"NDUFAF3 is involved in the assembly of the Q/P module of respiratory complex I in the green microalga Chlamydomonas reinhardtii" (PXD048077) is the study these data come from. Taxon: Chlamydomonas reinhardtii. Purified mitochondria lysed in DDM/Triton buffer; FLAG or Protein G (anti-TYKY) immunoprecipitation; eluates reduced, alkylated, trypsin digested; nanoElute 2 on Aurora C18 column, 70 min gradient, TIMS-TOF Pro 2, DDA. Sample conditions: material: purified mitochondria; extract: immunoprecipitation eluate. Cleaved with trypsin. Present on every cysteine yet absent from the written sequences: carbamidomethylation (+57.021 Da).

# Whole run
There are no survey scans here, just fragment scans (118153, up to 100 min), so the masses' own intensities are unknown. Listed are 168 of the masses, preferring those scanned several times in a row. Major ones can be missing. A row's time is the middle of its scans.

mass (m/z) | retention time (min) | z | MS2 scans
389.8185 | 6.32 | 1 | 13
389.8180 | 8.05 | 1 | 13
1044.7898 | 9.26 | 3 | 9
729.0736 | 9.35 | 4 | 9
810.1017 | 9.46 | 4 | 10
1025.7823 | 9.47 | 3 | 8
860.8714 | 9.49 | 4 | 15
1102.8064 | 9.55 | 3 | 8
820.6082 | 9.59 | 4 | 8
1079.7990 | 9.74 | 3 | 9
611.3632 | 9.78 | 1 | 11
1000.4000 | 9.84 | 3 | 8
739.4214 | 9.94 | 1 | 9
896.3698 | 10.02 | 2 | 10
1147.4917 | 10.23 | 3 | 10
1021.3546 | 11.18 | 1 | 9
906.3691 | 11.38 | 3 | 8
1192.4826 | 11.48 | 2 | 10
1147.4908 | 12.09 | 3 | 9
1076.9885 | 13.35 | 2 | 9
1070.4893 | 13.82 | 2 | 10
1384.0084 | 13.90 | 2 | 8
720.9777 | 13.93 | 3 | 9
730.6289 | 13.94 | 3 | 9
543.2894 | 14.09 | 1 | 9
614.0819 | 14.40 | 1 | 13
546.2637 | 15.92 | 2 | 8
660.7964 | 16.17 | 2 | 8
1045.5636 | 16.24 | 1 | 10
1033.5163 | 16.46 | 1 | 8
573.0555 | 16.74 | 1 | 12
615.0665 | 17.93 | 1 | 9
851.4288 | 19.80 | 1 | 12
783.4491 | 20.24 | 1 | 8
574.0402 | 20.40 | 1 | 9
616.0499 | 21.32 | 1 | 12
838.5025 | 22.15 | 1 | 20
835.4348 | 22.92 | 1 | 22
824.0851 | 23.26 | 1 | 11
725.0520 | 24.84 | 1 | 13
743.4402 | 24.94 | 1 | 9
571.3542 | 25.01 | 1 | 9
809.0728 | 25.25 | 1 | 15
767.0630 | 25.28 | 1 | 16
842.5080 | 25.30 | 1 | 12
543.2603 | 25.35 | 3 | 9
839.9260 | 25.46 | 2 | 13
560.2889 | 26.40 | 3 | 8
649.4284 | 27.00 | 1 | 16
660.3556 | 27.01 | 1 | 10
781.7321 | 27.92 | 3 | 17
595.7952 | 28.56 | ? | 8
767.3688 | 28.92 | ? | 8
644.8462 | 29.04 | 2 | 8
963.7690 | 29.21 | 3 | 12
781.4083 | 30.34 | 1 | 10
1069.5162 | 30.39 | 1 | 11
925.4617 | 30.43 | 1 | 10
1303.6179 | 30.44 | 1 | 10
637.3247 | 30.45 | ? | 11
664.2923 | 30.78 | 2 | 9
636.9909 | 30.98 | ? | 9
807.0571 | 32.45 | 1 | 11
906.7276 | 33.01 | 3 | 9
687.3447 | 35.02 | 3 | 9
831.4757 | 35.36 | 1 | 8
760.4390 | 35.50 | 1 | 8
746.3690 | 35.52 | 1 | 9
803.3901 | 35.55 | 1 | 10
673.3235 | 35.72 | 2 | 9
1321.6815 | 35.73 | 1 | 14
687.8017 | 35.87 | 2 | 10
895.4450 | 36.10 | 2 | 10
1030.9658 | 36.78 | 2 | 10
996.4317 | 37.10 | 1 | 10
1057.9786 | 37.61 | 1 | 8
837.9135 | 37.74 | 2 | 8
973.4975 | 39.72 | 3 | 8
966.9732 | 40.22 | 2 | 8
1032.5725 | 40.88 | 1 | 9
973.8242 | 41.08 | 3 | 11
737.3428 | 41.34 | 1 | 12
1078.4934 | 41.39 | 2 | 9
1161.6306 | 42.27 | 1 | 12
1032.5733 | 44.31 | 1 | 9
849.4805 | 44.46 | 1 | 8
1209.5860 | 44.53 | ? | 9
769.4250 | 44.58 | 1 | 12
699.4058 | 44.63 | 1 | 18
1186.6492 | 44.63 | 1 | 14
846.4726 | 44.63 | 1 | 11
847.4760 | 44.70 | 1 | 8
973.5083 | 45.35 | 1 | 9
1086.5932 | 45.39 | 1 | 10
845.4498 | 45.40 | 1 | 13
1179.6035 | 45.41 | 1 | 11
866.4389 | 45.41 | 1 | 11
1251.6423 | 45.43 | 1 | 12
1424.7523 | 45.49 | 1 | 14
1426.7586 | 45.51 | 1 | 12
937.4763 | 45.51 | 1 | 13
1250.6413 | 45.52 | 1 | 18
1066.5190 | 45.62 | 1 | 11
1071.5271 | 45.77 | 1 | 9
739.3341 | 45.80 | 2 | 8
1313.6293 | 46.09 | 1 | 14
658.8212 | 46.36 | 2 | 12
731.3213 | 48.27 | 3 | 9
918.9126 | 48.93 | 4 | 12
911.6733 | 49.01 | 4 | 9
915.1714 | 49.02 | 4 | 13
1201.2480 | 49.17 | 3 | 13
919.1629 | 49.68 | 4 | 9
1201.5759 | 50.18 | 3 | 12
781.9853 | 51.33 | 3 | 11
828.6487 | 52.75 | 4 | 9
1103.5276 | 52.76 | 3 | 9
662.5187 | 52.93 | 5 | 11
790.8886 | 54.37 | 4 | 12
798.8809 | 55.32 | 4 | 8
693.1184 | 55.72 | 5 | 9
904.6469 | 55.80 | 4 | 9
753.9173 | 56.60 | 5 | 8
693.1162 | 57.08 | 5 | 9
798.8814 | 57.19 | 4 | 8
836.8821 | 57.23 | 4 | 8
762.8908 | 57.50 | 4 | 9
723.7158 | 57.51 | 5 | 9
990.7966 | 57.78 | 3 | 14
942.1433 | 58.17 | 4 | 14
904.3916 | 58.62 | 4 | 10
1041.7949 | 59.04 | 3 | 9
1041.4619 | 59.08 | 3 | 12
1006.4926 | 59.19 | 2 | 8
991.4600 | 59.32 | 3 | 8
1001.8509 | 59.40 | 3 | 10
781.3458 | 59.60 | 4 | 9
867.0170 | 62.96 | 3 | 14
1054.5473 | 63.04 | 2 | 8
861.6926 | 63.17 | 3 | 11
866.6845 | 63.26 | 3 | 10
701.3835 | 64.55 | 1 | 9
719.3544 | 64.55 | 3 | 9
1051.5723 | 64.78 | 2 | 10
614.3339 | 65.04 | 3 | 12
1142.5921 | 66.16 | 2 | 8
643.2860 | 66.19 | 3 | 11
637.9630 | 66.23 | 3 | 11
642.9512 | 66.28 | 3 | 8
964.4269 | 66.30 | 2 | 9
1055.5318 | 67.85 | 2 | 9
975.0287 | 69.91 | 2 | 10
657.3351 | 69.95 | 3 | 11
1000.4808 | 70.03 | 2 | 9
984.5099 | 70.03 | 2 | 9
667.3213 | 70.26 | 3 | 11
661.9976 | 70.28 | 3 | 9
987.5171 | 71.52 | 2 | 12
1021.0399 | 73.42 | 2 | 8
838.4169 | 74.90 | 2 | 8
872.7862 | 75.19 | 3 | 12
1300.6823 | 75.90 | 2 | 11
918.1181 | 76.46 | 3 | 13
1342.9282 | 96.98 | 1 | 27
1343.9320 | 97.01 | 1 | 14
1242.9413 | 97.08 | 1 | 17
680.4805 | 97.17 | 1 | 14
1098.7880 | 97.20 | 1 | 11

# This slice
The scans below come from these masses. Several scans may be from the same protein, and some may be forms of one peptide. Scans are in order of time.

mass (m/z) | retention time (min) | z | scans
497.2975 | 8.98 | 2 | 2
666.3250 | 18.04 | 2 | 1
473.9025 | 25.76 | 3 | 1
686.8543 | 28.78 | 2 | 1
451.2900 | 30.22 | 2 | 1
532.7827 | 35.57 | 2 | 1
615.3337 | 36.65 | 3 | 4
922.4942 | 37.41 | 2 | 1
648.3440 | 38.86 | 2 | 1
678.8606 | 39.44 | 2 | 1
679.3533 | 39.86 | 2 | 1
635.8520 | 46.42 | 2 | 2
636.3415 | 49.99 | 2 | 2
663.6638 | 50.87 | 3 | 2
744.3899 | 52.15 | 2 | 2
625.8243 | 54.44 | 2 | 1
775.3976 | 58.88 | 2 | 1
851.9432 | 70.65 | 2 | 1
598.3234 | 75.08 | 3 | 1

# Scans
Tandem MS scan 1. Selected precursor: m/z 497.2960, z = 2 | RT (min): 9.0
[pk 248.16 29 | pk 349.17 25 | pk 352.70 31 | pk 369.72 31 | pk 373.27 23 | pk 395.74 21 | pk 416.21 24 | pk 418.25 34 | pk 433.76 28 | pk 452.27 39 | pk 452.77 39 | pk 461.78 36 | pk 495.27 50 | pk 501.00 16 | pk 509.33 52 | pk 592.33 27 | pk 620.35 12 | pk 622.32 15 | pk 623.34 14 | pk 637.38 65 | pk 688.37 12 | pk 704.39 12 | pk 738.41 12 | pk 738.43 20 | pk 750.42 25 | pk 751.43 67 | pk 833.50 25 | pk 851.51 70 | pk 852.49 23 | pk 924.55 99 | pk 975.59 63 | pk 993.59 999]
Peptide: AALTQHKPK
Chance of being right: 99%
Next best: none
Source protein: alanine--glyoxylate transaminase (CHLRE_06g294650v5, A8JFJ2)
Assignments:
mz,ion
993.59,prec
851.51,y7
637.38,y5
509.33,y4
452.77,y8-18^2+
461.78,y8^2+
369.72,y6^2+
833.50,y7-18
750.42,b7
738.43,y6
622.32,b6
620.35,y5-17

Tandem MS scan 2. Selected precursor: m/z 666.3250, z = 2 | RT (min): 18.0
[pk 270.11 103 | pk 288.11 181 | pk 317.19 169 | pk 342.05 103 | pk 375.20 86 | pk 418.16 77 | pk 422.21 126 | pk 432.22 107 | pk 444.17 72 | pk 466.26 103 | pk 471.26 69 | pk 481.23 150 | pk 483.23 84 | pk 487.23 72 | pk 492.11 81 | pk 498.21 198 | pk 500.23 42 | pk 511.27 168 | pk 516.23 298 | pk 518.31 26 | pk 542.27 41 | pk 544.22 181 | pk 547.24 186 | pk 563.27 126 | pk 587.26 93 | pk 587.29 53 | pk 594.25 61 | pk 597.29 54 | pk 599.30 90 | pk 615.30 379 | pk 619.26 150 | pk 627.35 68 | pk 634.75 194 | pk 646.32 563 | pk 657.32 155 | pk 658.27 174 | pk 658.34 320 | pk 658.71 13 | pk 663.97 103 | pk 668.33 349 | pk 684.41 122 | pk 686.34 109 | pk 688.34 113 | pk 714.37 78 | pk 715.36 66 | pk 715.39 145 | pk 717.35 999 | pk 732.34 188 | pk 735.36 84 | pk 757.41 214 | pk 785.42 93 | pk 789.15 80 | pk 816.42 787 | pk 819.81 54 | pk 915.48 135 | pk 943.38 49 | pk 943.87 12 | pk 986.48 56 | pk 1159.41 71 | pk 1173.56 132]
Peptide: ASEEVVAVDN[+0.9840]AAR
Chance of being right: 98%
Next best: none
Source protein: alanine--glyoxylate transaminase (CHLRE_06g294650v5, A8JFJ2)
Assignments:
mz,ion
717.35,y7
816.42,y8
646.32,y6
615.30,b6
668.33,b7-18
658.34,a7
516.23,b5
498.21,b5-18
547.24,y5
288.11,b3
317.19,y3
657.32,prec-18^2+
915.48,y9
1173.56,y11
686.34,b7
432.22,y4
270.11,b3-18
785.42,b8
597.29,b6-18
587.29,y11^2+

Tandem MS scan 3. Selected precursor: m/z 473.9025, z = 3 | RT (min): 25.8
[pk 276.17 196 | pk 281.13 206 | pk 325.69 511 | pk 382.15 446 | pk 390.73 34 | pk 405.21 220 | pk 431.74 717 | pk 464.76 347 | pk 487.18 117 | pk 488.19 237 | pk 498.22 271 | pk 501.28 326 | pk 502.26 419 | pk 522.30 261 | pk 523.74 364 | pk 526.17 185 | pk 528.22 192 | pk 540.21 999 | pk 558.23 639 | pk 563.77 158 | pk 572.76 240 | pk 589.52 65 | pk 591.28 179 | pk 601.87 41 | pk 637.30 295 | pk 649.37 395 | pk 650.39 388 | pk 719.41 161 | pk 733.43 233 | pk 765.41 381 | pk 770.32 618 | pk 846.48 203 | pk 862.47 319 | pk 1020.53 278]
Peptide: HDFSAPDFKEVK
Chance of being right: 90%
Next best: none
Source protein: Uncharacterized protein (CHLRE_01g007850v5, A8JCW1)
Assignments:
mz,ion
540.21,b5-18
431.74,y7^2+
558.23,b5
770.32,b7
325.69,y5^2+
382.15,b3-18
502.26,y9-17^2+
650.39,y5
765.41,y6
862.47,y7
637.30,b11^2+
1020.53,y9
405.21,FKE internal

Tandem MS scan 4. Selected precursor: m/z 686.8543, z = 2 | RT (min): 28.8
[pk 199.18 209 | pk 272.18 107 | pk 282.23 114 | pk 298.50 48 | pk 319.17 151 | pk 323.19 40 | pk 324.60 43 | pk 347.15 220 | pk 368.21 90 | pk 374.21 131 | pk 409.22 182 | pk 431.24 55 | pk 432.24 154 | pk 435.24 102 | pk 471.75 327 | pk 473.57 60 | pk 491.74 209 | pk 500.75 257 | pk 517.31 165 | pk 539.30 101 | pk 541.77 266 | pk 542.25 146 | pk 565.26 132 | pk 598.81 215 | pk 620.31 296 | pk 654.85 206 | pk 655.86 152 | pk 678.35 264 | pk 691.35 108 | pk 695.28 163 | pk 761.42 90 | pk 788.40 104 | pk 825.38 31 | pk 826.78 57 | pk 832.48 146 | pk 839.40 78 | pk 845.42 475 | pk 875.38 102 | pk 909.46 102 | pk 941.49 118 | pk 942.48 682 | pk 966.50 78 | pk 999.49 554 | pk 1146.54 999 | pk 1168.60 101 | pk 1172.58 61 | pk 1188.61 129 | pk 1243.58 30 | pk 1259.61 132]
Peptide: LLM[+15.9949]GPGPANAYPR
Chance of being right: 99%
Next best: none
Source protein: alanine--glyoxylate transaminase (CHLRE_06g294650v5, A8JFJ2)
Assignments:
mz,ion
1146.54,y11
942.48,y9
999.49,y10
845.42,y8
471.75,y9^2+
620.31,y5
678.35,prec-17^2+
491.74,y10-17^2+
565.26,y11-17^2+
1259.61,y12
374.21,b3
691.35,y6
788.40,y7
435.24,y3
431.24,b4

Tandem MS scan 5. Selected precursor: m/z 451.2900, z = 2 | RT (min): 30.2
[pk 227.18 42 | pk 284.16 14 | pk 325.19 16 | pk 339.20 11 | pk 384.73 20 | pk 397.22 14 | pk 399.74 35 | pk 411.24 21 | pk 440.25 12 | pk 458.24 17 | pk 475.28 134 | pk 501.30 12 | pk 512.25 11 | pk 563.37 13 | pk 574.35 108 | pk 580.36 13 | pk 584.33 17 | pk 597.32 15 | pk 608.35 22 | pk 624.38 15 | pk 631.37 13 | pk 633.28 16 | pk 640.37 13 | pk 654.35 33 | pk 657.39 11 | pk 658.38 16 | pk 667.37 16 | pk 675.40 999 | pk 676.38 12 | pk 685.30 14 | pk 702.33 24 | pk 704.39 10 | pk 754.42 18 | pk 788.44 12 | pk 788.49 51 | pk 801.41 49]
Peptide: LITVNTIK
Chance of being right: 98%
Next best: none
Source protein: alanine--glyoxylate transaminase (CHLRE_06g294650v5, A8JFJ2)
Assignments:
mz,ion
675.40,y6
475.28,y4
574.35,y5
788.49,y7
227.18,b2
658.38,y6-17
624.38,b6-18
657.39,y6-18

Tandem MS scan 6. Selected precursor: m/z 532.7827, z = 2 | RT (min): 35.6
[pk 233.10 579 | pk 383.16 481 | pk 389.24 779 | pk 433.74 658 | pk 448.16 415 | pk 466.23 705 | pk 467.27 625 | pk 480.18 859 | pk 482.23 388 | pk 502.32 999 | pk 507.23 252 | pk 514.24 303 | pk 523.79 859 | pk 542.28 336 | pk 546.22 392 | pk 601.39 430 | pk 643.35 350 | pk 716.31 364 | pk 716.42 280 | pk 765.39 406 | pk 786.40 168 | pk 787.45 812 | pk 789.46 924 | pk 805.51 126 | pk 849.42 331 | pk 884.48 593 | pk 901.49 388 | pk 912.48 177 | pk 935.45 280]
Peptide: YNADVIELK
Chance of being right: 99%
Next best: none
Source protein: alanine--glyoxylate transaminase (CHLRE_06g294650v5, A8JFJ2)
Assignments:
mz,ion
502.32,y4
787.45,y7
389.24,y3
884.48,y8-17
601.39,y5
546.22,b5-17
901.49,y8
716.42,y6

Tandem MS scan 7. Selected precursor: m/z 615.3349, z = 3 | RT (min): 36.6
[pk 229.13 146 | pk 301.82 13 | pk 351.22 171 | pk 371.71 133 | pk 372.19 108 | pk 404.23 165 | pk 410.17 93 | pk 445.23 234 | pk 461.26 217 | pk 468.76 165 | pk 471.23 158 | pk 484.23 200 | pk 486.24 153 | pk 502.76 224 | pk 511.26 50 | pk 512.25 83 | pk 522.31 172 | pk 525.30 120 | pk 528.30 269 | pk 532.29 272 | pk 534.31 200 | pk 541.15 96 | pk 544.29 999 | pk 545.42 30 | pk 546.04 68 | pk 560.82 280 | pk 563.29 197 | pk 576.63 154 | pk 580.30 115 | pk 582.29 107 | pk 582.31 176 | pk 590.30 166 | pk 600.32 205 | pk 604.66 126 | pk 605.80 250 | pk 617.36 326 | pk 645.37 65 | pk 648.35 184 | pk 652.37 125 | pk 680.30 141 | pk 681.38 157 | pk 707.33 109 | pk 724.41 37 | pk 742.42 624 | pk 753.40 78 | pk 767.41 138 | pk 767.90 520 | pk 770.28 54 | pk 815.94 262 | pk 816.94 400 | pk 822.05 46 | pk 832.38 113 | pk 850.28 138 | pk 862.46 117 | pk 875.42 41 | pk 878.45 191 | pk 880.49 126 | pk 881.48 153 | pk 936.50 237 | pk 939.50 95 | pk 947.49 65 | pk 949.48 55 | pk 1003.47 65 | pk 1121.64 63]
Peptide: VNPN[+0.9840]GGAIALGHPLGATGAR
Chance of being right: 95%
Next best: none
Source protein: acetyl-CoA C-acyltransferase (CHLRE_17g723650v5, A8J6J6)
Assignments:
mz,ion
544.29,y18^3+
742.42,y8
617.36,y13^2+
560.82,y12^2+
532.29,y6
815.94,y18^2+
936.50,y10
468.76,y10^2+
681.38,y15^2+
767.41,y17^2+
371.71,y8^2+
525.30,y11^2+
862.46,y9-17
707.33,b8-17
645.37,y7
947.49,b11-18
724.41,y8-18

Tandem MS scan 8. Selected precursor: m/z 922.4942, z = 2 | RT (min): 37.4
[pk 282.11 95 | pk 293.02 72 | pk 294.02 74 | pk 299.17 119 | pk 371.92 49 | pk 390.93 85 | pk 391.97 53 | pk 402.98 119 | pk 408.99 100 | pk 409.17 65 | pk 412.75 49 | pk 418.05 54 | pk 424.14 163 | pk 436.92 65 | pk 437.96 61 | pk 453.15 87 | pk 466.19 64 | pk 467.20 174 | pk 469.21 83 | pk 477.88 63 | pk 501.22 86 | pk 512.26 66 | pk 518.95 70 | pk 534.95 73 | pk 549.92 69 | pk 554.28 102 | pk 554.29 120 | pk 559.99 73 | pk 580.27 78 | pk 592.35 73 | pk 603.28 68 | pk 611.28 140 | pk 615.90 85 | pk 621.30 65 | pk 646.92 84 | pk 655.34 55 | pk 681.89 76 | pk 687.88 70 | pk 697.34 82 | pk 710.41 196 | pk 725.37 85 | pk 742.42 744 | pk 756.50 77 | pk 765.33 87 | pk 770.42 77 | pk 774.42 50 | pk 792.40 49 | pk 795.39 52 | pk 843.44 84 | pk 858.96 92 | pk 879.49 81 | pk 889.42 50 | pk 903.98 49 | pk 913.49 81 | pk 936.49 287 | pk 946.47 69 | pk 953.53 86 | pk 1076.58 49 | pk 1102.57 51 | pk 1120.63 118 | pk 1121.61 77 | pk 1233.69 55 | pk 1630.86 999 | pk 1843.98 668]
Peptide: VNPN[+0.9840]GGAIALGHPLGATGAR
Chance of being right: 70%
Next best: another sequence or form 30%
Source protein: acetyl-CoA C-acyltransferase (CHLRE_17g723650v5, A8J6J6), if the peptide is right
Assignments:
mz,ion
1630.86,y18
742.42,y8
1843.98,prec
936.49,y10
611.28,b7
299.17,GGAI internal
1120.63,y12
879.49,y9
913.49,prec-18^2+
409.17,b4-17
466.19,b5-17
1233.69,y13
795.39,b9
1102.57,b12

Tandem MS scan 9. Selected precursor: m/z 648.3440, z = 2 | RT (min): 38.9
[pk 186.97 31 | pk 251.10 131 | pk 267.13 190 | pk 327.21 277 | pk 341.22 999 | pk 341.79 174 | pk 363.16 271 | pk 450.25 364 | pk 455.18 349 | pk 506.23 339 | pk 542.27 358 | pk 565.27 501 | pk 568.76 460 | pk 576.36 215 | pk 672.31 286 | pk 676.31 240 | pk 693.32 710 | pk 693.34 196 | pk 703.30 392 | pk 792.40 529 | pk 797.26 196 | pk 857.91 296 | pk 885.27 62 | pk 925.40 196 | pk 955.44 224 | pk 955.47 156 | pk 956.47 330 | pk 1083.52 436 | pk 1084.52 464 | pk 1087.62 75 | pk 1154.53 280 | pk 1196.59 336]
Peptide: VLQYVQDFQR
Chance of being right: 99%
Next best: none
Source protein: Dynein regulatory complex subunit 7 (CHLRE_14g612700v5, A0A2K3CXC4)
Assignments:
mz,ion
341.22,b3
693.32,y5
792.40,y6
565.27,y4
1084.52,y8 M+1
1083.52,y8
450.25,y3
542.27,y8^2+
506.23,YVQD internal
1196.59,y9
676.31,y5-17
955.47,y7

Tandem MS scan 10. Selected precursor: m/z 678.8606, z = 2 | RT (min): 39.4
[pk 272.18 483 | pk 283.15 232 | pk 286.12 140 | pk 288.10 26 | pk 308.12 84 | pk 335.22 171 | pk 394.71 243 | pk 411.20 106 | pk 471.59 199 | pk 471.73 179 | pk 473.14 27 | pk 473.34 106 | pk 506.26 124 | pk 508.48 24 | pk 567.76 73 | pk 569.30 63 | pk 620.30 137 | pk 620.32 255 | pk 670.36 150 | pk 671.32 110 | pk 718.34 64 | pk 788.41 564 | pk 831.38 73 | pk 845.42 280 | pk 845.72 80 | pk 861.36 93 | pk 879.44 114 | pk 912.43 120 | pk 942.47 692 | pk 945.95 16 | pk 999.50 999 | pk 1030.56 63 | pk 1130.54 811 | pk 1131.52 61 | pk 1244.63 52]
Relative to scan 4, the neutral mass is about 15.99 Da lighter. Recurring here: scan 4's y5, y7, y8, y9 and y10. Moved by the same mass: that scan's y11 to 1130.54.
Peptide: LLMGPGPANAYPR
Chance of being right: 99%
Next best: none
Source protein: alanine--glyoxylate transaminase (CHLRE_06g294650v5, A8JFJ2)
Assignments:
mz,ion
999.50,y10
1130.54,y11
942.47,y9
788.41,y7
272.18,y2
845.42,y8
620.32,y5
394.71,y7^2+
670.36,prec-17^2+
286.12,MGP internal
569.30,b6

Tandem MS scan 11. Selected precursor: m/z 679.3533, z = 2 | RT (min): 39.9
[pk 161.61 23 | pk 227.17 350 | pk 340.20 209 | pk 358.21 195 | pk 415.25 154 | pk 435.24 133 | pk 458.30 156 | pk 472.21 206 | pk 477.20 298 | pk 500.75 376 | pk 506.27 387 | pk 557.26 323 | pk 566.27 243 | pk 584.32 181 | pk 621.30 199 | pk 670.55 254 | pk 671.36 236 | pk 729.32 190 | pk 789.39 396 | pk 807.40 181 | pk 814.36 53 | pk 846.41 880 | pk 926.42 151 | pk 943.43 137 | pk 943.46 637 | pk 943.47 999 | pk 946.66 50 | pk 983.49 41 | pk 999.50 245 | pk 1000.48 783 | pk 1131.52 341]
Compared with scan 10, the neutral mass is about 0.99 Da heavier. Moved by the same mass: scan 10's y5 to 621.30, y7 to 789.39, y8 to 846.41, y9 to 943.46, y10 to 1000.48.
Peptide: LLMGPGPAN[+0.9840]AYPR
Chance of being right: 99%
Next best: none
Source protein: alanine--glyoxylate transaminase (CHLRE_06g294650v5, A8JFJ2)
Assignments:
mz,ion
846.41,y8
1000.48,y10
943.46,y9
789.39,y7
506.27,y4
500.75,y10^2+
227.17,b2
1131.52,y11
566.27,y11^2+
340.20,b3-18
621.30,y5
926.42,y9-17
435.24,y3

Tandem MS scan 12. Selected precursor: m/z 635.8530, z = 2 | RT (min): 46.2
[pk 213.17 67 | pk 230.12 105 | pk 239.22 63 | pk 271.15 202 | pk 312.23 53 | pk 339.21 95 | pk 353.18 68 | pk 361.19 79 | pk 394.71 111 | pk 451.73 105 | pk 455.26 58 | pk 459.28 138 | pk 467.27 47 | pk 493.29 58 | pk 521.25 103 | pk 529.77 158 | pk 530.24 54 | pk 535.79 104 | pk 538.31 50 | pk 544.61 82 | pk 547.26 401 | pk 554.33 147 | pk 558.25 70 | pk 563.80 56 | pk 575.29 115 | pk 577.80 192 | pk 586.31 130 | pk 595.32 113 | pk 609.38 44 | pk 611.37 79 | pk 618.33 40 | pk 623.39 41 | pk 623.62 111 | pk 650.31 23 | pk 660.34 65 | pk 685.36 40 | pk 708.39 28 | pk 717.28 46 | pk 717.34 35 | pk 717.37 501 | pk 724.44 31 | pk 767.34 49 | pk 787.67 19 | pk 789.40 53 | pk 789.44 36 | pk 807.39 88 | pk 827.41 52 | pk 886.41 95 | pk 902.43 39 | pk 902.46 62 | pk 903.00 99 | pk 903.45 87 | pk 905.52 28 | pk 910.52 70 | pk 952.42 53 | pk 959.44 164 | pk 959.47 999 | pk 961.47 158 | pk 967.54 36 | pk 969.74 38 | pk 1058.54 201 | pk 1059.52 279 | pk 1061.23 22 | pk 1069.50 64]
Peptide: VLVGNAGIWGER
Chance of being right: 99%
Next best: none
Source protein: alanine--glyoxylate transaminase (CHLRE_06g294650v5, A8JFJ2)
Assignments:
mz,ion
959.47,y9
717.37,y6
547.26,y4
1058.54,y10
577.80,y11-17^2+
529.77,y10^2+
554.33,b6
586.31,y11^2+
394.71,y7^2+
451.73,y8^2+
521.25,y10-17^2+
361.19,y3
910.52,b9
660.34,y5
902.46,y8
530.24,y4-17
312.23,b3
967.54,b10
724.44,b8

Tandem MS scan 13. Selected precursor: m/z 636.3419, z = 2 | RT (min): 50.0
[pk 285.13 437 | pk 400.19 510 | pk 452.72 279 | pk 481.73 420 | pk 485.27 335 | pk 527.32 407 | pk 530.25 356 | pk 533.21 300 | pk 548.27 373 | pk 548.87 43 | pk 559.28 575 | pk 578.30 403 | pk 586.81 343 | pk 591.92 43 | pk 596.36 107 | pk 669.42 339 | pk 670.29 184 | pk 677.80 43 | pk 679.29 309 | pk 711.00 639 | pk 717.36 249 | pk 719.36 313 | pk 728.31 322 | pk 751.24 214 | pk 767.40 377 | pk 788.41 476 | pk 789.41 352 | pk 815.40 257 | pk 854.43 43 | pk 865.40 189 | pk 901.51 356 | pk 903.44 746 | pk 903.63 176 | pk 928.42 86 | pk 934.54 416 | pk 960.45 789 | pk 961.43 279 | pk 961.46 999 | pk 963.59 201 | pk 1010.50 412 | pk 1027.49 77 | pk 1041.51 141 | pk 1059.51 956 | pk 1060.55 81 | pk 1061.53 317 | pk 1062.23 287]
Against scan 12, this peptide measures about 0.98 Da heavier. Shared peaks include that scan's y6. Shifted by that mass, divided by the ion's charge: scan 12's y8 to 903.44, y9 to 960.45, y10 to 1059.51, y10^2+ to 530.25, y11^2+ to 586.81.
Peptide: VLVGN[+0.9840]AGIWGER
Chance of being right: 95%
Next best: none
Source protein: alanine--glyoxylate transaminase (CHLRE_06g294650v5, A8JFJ2)
Assignments:
mz,ion
1059.51,y10
960.45,y9
903.44,y8
788.41,y7
578.30,y11-17^2+
530.25,y10^2+
586.81,y11^2+
717.36,y6
1041.51,y10-18

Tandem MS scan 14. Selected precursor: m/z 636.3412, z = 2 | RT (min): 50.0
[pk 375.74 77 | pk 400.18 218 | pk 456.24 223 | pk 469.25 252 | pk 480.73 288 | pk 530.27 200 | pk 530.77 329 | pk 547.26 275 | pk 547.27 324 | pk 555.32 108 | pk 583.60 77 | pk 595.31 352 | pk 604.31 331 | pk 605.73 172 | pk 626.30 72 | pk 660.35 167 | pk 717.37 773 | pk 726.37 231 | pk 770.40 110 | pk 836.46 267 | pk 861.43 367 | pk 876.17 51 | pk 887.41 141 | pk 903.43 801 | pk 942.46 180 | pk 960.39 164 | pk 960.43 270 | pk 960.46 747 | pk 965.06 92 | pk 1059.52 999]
Same precursor as scan 13 and at about the same time. Shared peaks include scan 13's y6, y8, y9, y10 and y10^2+.
Peptide: VLVGN[+0.9840]AGIWGER
Chance of being right: 95%
Next best: none
Source protein: alanine--glyoxylate transaminase (CHLRE_06g294650v5, A8JFJ2)
Assignments:
mz,ion
1059.52,y10
903.43,y8
717.37,y6
960.46,y9
595.31,b7-17
480.73,y9^2+
547.26,y4
530.27,y10^2+
660.35,y5
770.40,y7-18
555.32,b6

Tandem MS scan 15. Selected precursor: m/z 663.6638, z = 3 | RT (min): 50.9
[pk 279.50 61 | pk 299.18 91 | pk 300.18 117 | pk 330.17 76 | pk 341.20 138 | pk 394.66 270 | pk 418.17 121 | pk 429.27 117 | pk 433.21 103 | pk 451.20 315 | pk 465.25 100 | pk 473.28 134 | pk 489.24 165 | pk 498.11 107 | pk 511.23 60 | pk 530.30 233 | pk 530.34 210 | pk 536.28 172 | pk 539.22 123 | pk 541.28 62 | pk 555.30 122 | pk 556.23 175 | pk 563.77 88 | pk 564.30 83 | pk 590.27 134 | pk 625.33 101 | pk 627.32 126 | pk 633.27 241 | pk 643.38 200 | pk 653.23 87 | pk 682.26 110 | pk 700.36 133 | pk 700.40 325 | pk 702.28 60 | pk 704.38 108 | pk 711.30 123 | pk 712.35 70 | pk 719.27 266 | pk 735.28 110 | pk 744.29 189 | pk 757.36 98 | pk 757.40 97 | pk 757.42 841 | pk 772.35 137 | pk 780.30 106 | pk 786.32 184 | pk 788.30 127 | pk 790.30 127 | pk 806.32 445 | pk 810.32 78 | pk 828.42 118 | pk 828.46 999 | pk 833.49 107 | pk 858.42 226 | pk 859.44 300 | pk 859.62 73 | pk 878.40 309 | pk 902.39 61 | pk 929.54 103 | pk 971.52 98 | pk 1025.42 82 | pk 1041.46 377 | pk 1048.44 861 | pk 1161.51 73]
Peptide: HAMDTYSLEIAGGLGPTAGK
Chance of being right: 90%
Next best: none
Source protein: alanine--glyoxylate transaminase (CHLRE_06g294650v5, A8JFJ2)
Assignments:
mz,ion
828.46,y10
1048.44,b9
757.42,y9
806.32,b7
700.40,y8
451.20,b8-18^2+
394.66,b7-18^2+
719.27,b6
530.30,y6
643.38,y7
556.23,b5
788.30,b7-18
330.17,SLE internal
1161.51,b10

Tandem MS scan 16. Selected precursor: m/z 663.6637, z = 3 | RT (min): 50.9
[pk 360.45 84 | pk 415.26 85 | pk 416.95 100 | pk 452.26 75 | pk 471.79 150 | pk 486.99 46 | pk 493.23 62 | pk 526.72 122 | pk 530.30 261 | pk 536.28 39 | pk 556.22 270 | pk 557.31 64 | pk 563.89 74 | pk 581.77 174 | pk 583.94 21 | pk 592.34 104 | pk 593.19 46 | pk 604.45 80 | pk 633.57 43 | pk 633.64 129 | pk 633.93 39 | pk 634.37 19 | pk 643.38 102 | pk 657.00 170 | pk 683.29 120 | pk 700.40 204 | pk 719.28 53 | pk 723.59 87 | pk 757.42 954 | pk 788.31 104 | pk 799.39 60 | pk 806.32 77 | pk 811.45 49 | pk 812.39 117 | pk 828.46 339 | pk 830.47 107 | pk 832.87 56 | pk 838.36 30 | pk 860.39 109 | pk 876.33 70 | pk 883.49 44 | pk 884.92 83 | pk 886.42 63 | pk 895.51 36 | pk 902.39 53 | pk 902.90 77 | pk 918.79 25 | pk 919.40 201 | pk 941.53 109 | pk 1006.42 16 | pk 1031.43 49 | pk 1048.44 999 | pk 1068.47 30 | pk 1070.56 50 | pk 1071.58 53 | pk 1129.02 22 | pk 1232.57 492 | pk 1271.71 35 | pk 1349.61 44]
The same precursor as scan 15 and at about the same time. The peaks in common include scan 15's b6, b7, b9, y6, y7, y8, y9 and y10.
Peptide: HAMDTYSLEIAGGLGPTAGK
Chance of being right: 99%
Next best: none
Source protein: alanine--glyoxylate transaminase (CHLRE_06g294650v5, A8JFJ2)
Assignments:
mz,ion
1048.44,b9
757.42,y9
1232.57,b11
828.46,y10
556.22,b5
530.30,y6
700.40,y8
919.40,b8
592.34,y13^2+
788.31,b7-18
643.38,y7
806.32,b7
493.23,YSLE internal
719.28,b6

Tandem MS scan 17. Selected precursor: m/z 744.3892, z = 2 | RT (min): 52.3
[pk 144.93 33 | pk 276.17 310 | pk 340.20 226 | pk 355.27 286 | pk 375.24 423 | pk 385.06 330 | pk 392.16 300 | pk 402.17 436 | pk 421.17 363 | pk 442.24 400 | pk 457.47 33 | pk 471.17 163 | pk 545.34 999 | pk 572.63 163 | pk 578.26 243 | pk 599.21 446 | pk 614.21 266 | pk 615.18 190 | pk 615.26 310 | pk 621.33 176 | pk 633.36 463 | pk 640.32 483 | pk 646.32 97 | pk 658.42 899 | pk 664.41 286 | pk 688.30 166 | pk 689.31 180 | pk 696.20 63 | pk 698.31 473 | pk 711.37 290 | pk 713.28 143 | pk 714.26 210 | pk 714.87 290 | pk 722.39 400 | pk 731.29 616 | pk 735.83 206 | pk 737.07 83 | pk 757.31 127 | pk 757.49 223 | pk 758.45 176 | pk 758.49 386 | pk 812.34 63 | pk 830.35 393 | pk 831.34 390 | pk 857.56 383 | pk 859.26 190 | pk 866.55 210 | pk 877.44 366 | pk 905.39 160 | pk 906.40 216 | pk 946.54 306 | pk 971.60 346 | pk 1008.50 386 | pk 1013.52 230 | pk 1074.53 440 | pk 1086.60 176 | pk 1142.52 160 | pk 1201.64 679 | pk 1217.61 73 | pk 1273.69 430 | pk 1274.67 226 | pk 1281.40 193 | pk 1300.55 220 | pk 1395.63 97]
Peptide: NTADDDVVIVASLR
Chance of being right: 90%
Next best: none
Source protein: acetyl-CoA C-acyltransferase (CHLRE_17g723650v5, A8J6J6)
Assignments:
mz,ion
545.34,y5
658.42,y6
1201.64,y11
731.29,b7
402.17,b4
830.35,b8
971.60,y9
614.21,b6-18
757.49,y7
714.26,b7-17
615.18,b6-17
1086.60,y10
713.28,b7-18
812.34,b8-18

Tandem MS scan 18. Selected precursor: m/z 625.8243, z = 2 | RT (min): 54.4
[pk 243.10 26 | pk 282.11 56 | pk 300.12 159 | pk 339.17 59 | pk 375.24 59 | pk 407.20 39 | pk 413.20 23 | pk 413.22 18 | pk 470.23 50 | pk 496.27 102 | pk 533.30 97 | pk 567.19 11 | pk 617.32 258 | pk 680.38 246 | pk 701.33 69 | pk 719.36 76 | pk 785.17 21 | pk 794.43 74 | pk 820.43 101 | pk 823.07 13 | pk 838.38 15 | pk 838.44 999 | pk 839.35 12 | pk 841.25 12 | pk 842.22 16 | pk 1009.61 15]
Peptide: [+42.0106]-AEGIGTFGTLSR
Chance of being right: 99%
Next best: none
Source protein: Dynein regulatory complex subunit 7 (CHLRE_14g612700v5, A0A2K3CXC4)
Assignments:
mz,ion
838.44,y8
617.32,prec-17^2+
680.38,y6
300.12,b3
496.27,y10-17^2+
820.43,y8-18
533.30,y5
375.24,y3
282.11,b3-18
470.23,b5
243.10,b2
413.20,b4

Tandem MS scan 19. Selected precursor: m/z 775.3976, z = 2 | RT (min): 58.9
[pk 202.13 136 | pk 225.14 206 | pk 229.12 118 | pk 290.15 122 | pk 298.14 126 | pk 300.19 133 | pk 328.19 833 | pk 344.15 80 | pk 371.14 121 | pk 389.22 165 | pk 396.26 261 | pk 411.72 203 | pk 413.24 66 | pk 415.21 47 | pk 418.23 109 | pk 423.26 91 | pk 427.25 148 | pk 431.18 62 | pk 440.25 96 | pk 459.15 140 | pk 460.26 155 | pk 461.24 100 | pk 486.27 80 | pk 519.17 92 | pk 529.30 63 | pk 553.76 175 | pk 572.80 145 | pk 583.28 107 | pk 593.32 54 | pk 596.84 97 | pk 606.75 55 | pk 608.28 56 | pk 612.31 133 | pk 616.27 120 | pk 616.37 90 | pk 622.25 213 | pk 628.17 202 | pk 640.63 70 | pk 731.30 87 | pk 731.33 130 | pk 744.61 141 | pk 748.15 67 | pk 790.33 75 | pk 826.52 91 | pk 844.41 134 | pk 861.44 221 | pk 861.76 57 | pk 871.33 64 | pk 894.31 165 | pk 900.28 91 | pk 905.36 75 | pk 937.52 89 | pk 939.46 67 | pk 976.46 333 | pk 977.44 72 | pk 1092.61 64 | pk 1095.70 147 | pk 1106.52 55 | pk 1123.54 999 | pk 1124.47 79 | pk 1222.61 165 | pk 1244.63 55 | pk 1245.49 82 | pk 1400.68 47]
Peptide: DLVVFDSNSIAVDR
Chance of being right: 99%
Next best: none
Source protein: 3-hydroxyisobutyrate dehydrogenase (CHLRE_14g630859v5, A0A2K3CYQ5)
Assignments:
mz,ion
1123.54,y10
328.19,b3
976.46,y9
861.44,y8
553.76,y10-17^2+
389.22,y3
1222.61,y11
460.26,y4
427.25,b4
844.41,y8-17
300.19,a3
290.15,y2
229.12,b2
461.24,VVFD internal
1106.52,y10-17

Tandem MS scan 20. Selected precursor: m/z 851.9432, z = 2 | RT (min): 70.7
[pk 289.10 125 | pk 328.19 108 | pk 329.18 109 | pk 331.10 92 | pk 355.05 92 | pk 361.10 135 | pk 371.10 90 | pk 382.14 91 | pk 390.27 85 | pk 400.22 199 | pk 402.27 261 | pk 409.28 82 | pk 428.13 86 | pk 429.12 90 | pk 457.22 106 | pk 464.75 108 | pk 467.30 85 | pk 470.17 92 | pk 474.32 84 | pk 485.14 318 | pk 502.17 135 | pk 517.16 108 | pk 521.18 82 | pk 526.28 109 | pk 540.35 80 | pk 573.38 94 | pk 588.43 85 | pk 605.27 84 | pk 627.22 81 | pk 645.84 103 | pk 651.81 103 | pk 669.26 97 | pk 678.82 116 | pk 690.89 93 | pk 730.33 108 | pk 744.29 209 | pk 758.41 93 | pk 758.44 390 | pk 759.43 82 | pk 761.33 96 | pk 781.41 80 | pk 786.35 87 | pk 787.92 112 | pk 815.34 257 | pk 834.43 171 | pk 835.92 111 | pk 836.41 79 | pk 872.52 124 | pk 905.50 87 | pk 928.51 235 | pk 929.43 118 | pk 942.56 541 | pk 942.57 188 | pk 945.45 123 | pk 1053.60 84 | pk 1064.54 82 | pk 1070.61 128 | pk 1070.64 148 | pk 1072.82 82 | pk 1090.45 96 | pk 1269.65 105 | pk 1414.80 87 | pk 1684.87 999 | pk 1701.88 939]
Peptide: QCSSGLQAIADVAAAIK
Chance of being right: 90%
Next best: none
Source protein: acetyl-CoA C-acyltransferase (CHLRE_17g723650v5, A8J6J6)
Assignments:
mz,ion
942.56,y10
758.44,y8
402.27,y4
815.34,b8-17
744.29,b7-17
502.17,b5-18
1070.61,y11
945.45,b9
787.92,y16^2+
761.33,b7
1414.80,y15
1053.60,y11-17

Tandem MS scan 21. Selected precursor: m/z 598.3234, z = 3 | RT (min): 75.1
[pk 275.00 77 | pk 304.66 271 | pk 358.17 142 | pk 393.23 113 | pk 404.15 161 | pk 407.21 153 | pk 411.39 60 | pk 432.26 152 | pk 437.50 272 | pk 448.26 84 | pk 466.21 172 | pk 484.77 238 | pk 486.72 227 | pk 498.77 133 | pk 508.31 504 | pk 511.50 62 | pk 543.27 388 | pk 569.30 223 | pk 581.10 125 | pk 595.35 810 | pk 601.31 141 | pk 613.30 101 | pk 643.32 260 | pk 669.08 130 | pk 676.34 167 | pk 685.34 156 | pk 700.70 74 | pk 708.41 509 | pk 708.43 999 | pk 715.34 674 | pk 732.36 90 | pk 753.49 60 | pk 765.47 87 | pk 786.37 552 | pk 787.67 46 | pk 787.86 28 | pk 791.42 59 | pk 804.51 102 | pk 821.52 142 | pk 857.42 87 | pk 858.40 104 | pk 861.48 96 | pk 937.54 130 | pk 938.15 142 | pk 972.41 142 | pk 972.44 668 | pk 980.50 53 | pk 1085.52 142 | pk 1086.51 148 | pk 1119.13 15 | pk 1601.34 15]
Peptide: GGLRDTDAADLLSTLFK
Chance of being right: 90%
Next best: none
Source protein: acetyl-CoA C-acyltransferase (CHLRE_17g723650v5, A8J6J6)
Assignments:
mz,ion
708.43,y6
595.35,y5
715.34,b7
972.44,b10
786.37,b8
508.31,y4
543.27,b11^2+
643.32,b13^2+
486.72,b10^2+
685.34,b14-17^2+
1086.51,b11 M+1
358.17,b7^2+
821.52,y7
1085.52,b11
857.42,b9

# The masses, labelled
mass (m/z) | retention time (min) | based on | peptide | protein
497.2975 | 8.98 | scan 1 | AALTQHKPK | alanine--glyoxylate transaminase (A8JFJ2)
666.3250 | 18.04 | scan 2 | ASEEVVAVDN[+0.9840]AAR | alanine--glyoxylate transaminase (A8JFJ2)
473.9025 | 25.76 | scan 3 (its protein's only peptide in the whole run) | HDFSAPDFKEVK | Uncharacterized protein (A8JCW1) (rests on one peptide)
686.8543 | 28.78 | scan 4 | LLM[+15.9949]GPGPANAYPR | alanine--glyoxylate transaminase (A8JFJ2)
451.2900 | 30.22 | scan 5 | LITVNTIK | alanine--glyoxylate transaminase (A8JFJ2)
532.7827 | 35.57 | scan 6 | YNADVIELK | alanine--glyoxylate transaminase (A8JFJ2)
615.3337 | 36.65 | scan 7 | VNPN[+0.9840]GGAIALGHPLGATGAR | acetyl-CoA C-acyltransferase (A8J6J6)
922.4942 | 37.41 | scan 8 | VNPN[+0.9840]GGAIALGHPLGATGAR (uncertain) | acetyl-CoA C-acyltransferase (A8J6J6), if the peptide is right
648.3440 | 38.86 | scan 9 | VLQYVQDFQR | Dynein regulatory complex subunit 7 (A0A2K3CXC4)
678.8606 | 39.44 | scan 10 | LLMGPGPANAYPR | alanine--glyoxylate transaminase (A8JFJ2)
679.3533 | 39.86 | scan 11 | LLMGPGPAN[+0.9840]AYPR | alanine--glyoxylate transaminase (A8JFJ2)
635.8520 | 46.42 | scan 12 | VLVGNAGIWGER | alanine--glyoxylate transaminase (A8JFJ2)
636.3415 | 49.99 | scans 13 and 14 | VLVGN[+0.9840]AGIWGER | alanine--glyoxylate transaminase (A8JFJ2)
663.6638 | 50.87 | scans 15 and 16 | HAMDTYSLEIAGGLGPTAGK | alanine--glyoxylate transaminase (A8JFJ2)
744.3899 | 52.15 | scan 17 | NTADDDVVIVASLR | acetyl-CoA C-acyltransferase (A8J6J6)
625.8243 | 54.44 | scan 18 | [+42.0106]-AEGIGTFGTLSR | Dynein regulatory complex subunit 7 (A0A2K3CXC4)
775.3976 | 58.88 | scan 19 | DLVVFDSNSIAVDR | 3-hydroxyisobutyrate dehydrogenase (A0A2K3CYQ5)
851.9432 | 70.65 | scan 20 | QCSSGLQAIADVAAAIK | acetyl-CoA C-acyltransferase (A8J6J6)
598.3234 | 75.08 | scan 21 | GGLRDTDAADLLSTLFK | acetyl-CoA C-acyltransferase (A8J6J6)

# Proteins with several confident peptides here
- Scans 1, 2, 4, 5, 6, 10, 11, 12, 13, 14, 15 and 16: 7 peptides of alanine--glyoxylate transaminase (CHLRE_06g294650v5, A8JFJ2). These scans cover residues 32-44, 57-69, 133-144, 152-160, 174-182, 350-357 and 370-389 of its 422 residues.
- Scans 7, 17, 20 and 21: 4 peptides of acetyl-CoA C-acyltransferase (CHLRE_17g723650v5, A8J6J6). These scans cover residues 43-56, 65-81, 134-150 and 379-398 of its 461 residues. Scan 8 may belong here too.
- Scans 9 and 18: 2 peptides of Dynein regulatory complex subunit 7 (CHLRE_14g612700v5, A0A2K3CXC4). These scans cover residues 2-13 and 653-662 of its 1598 residues.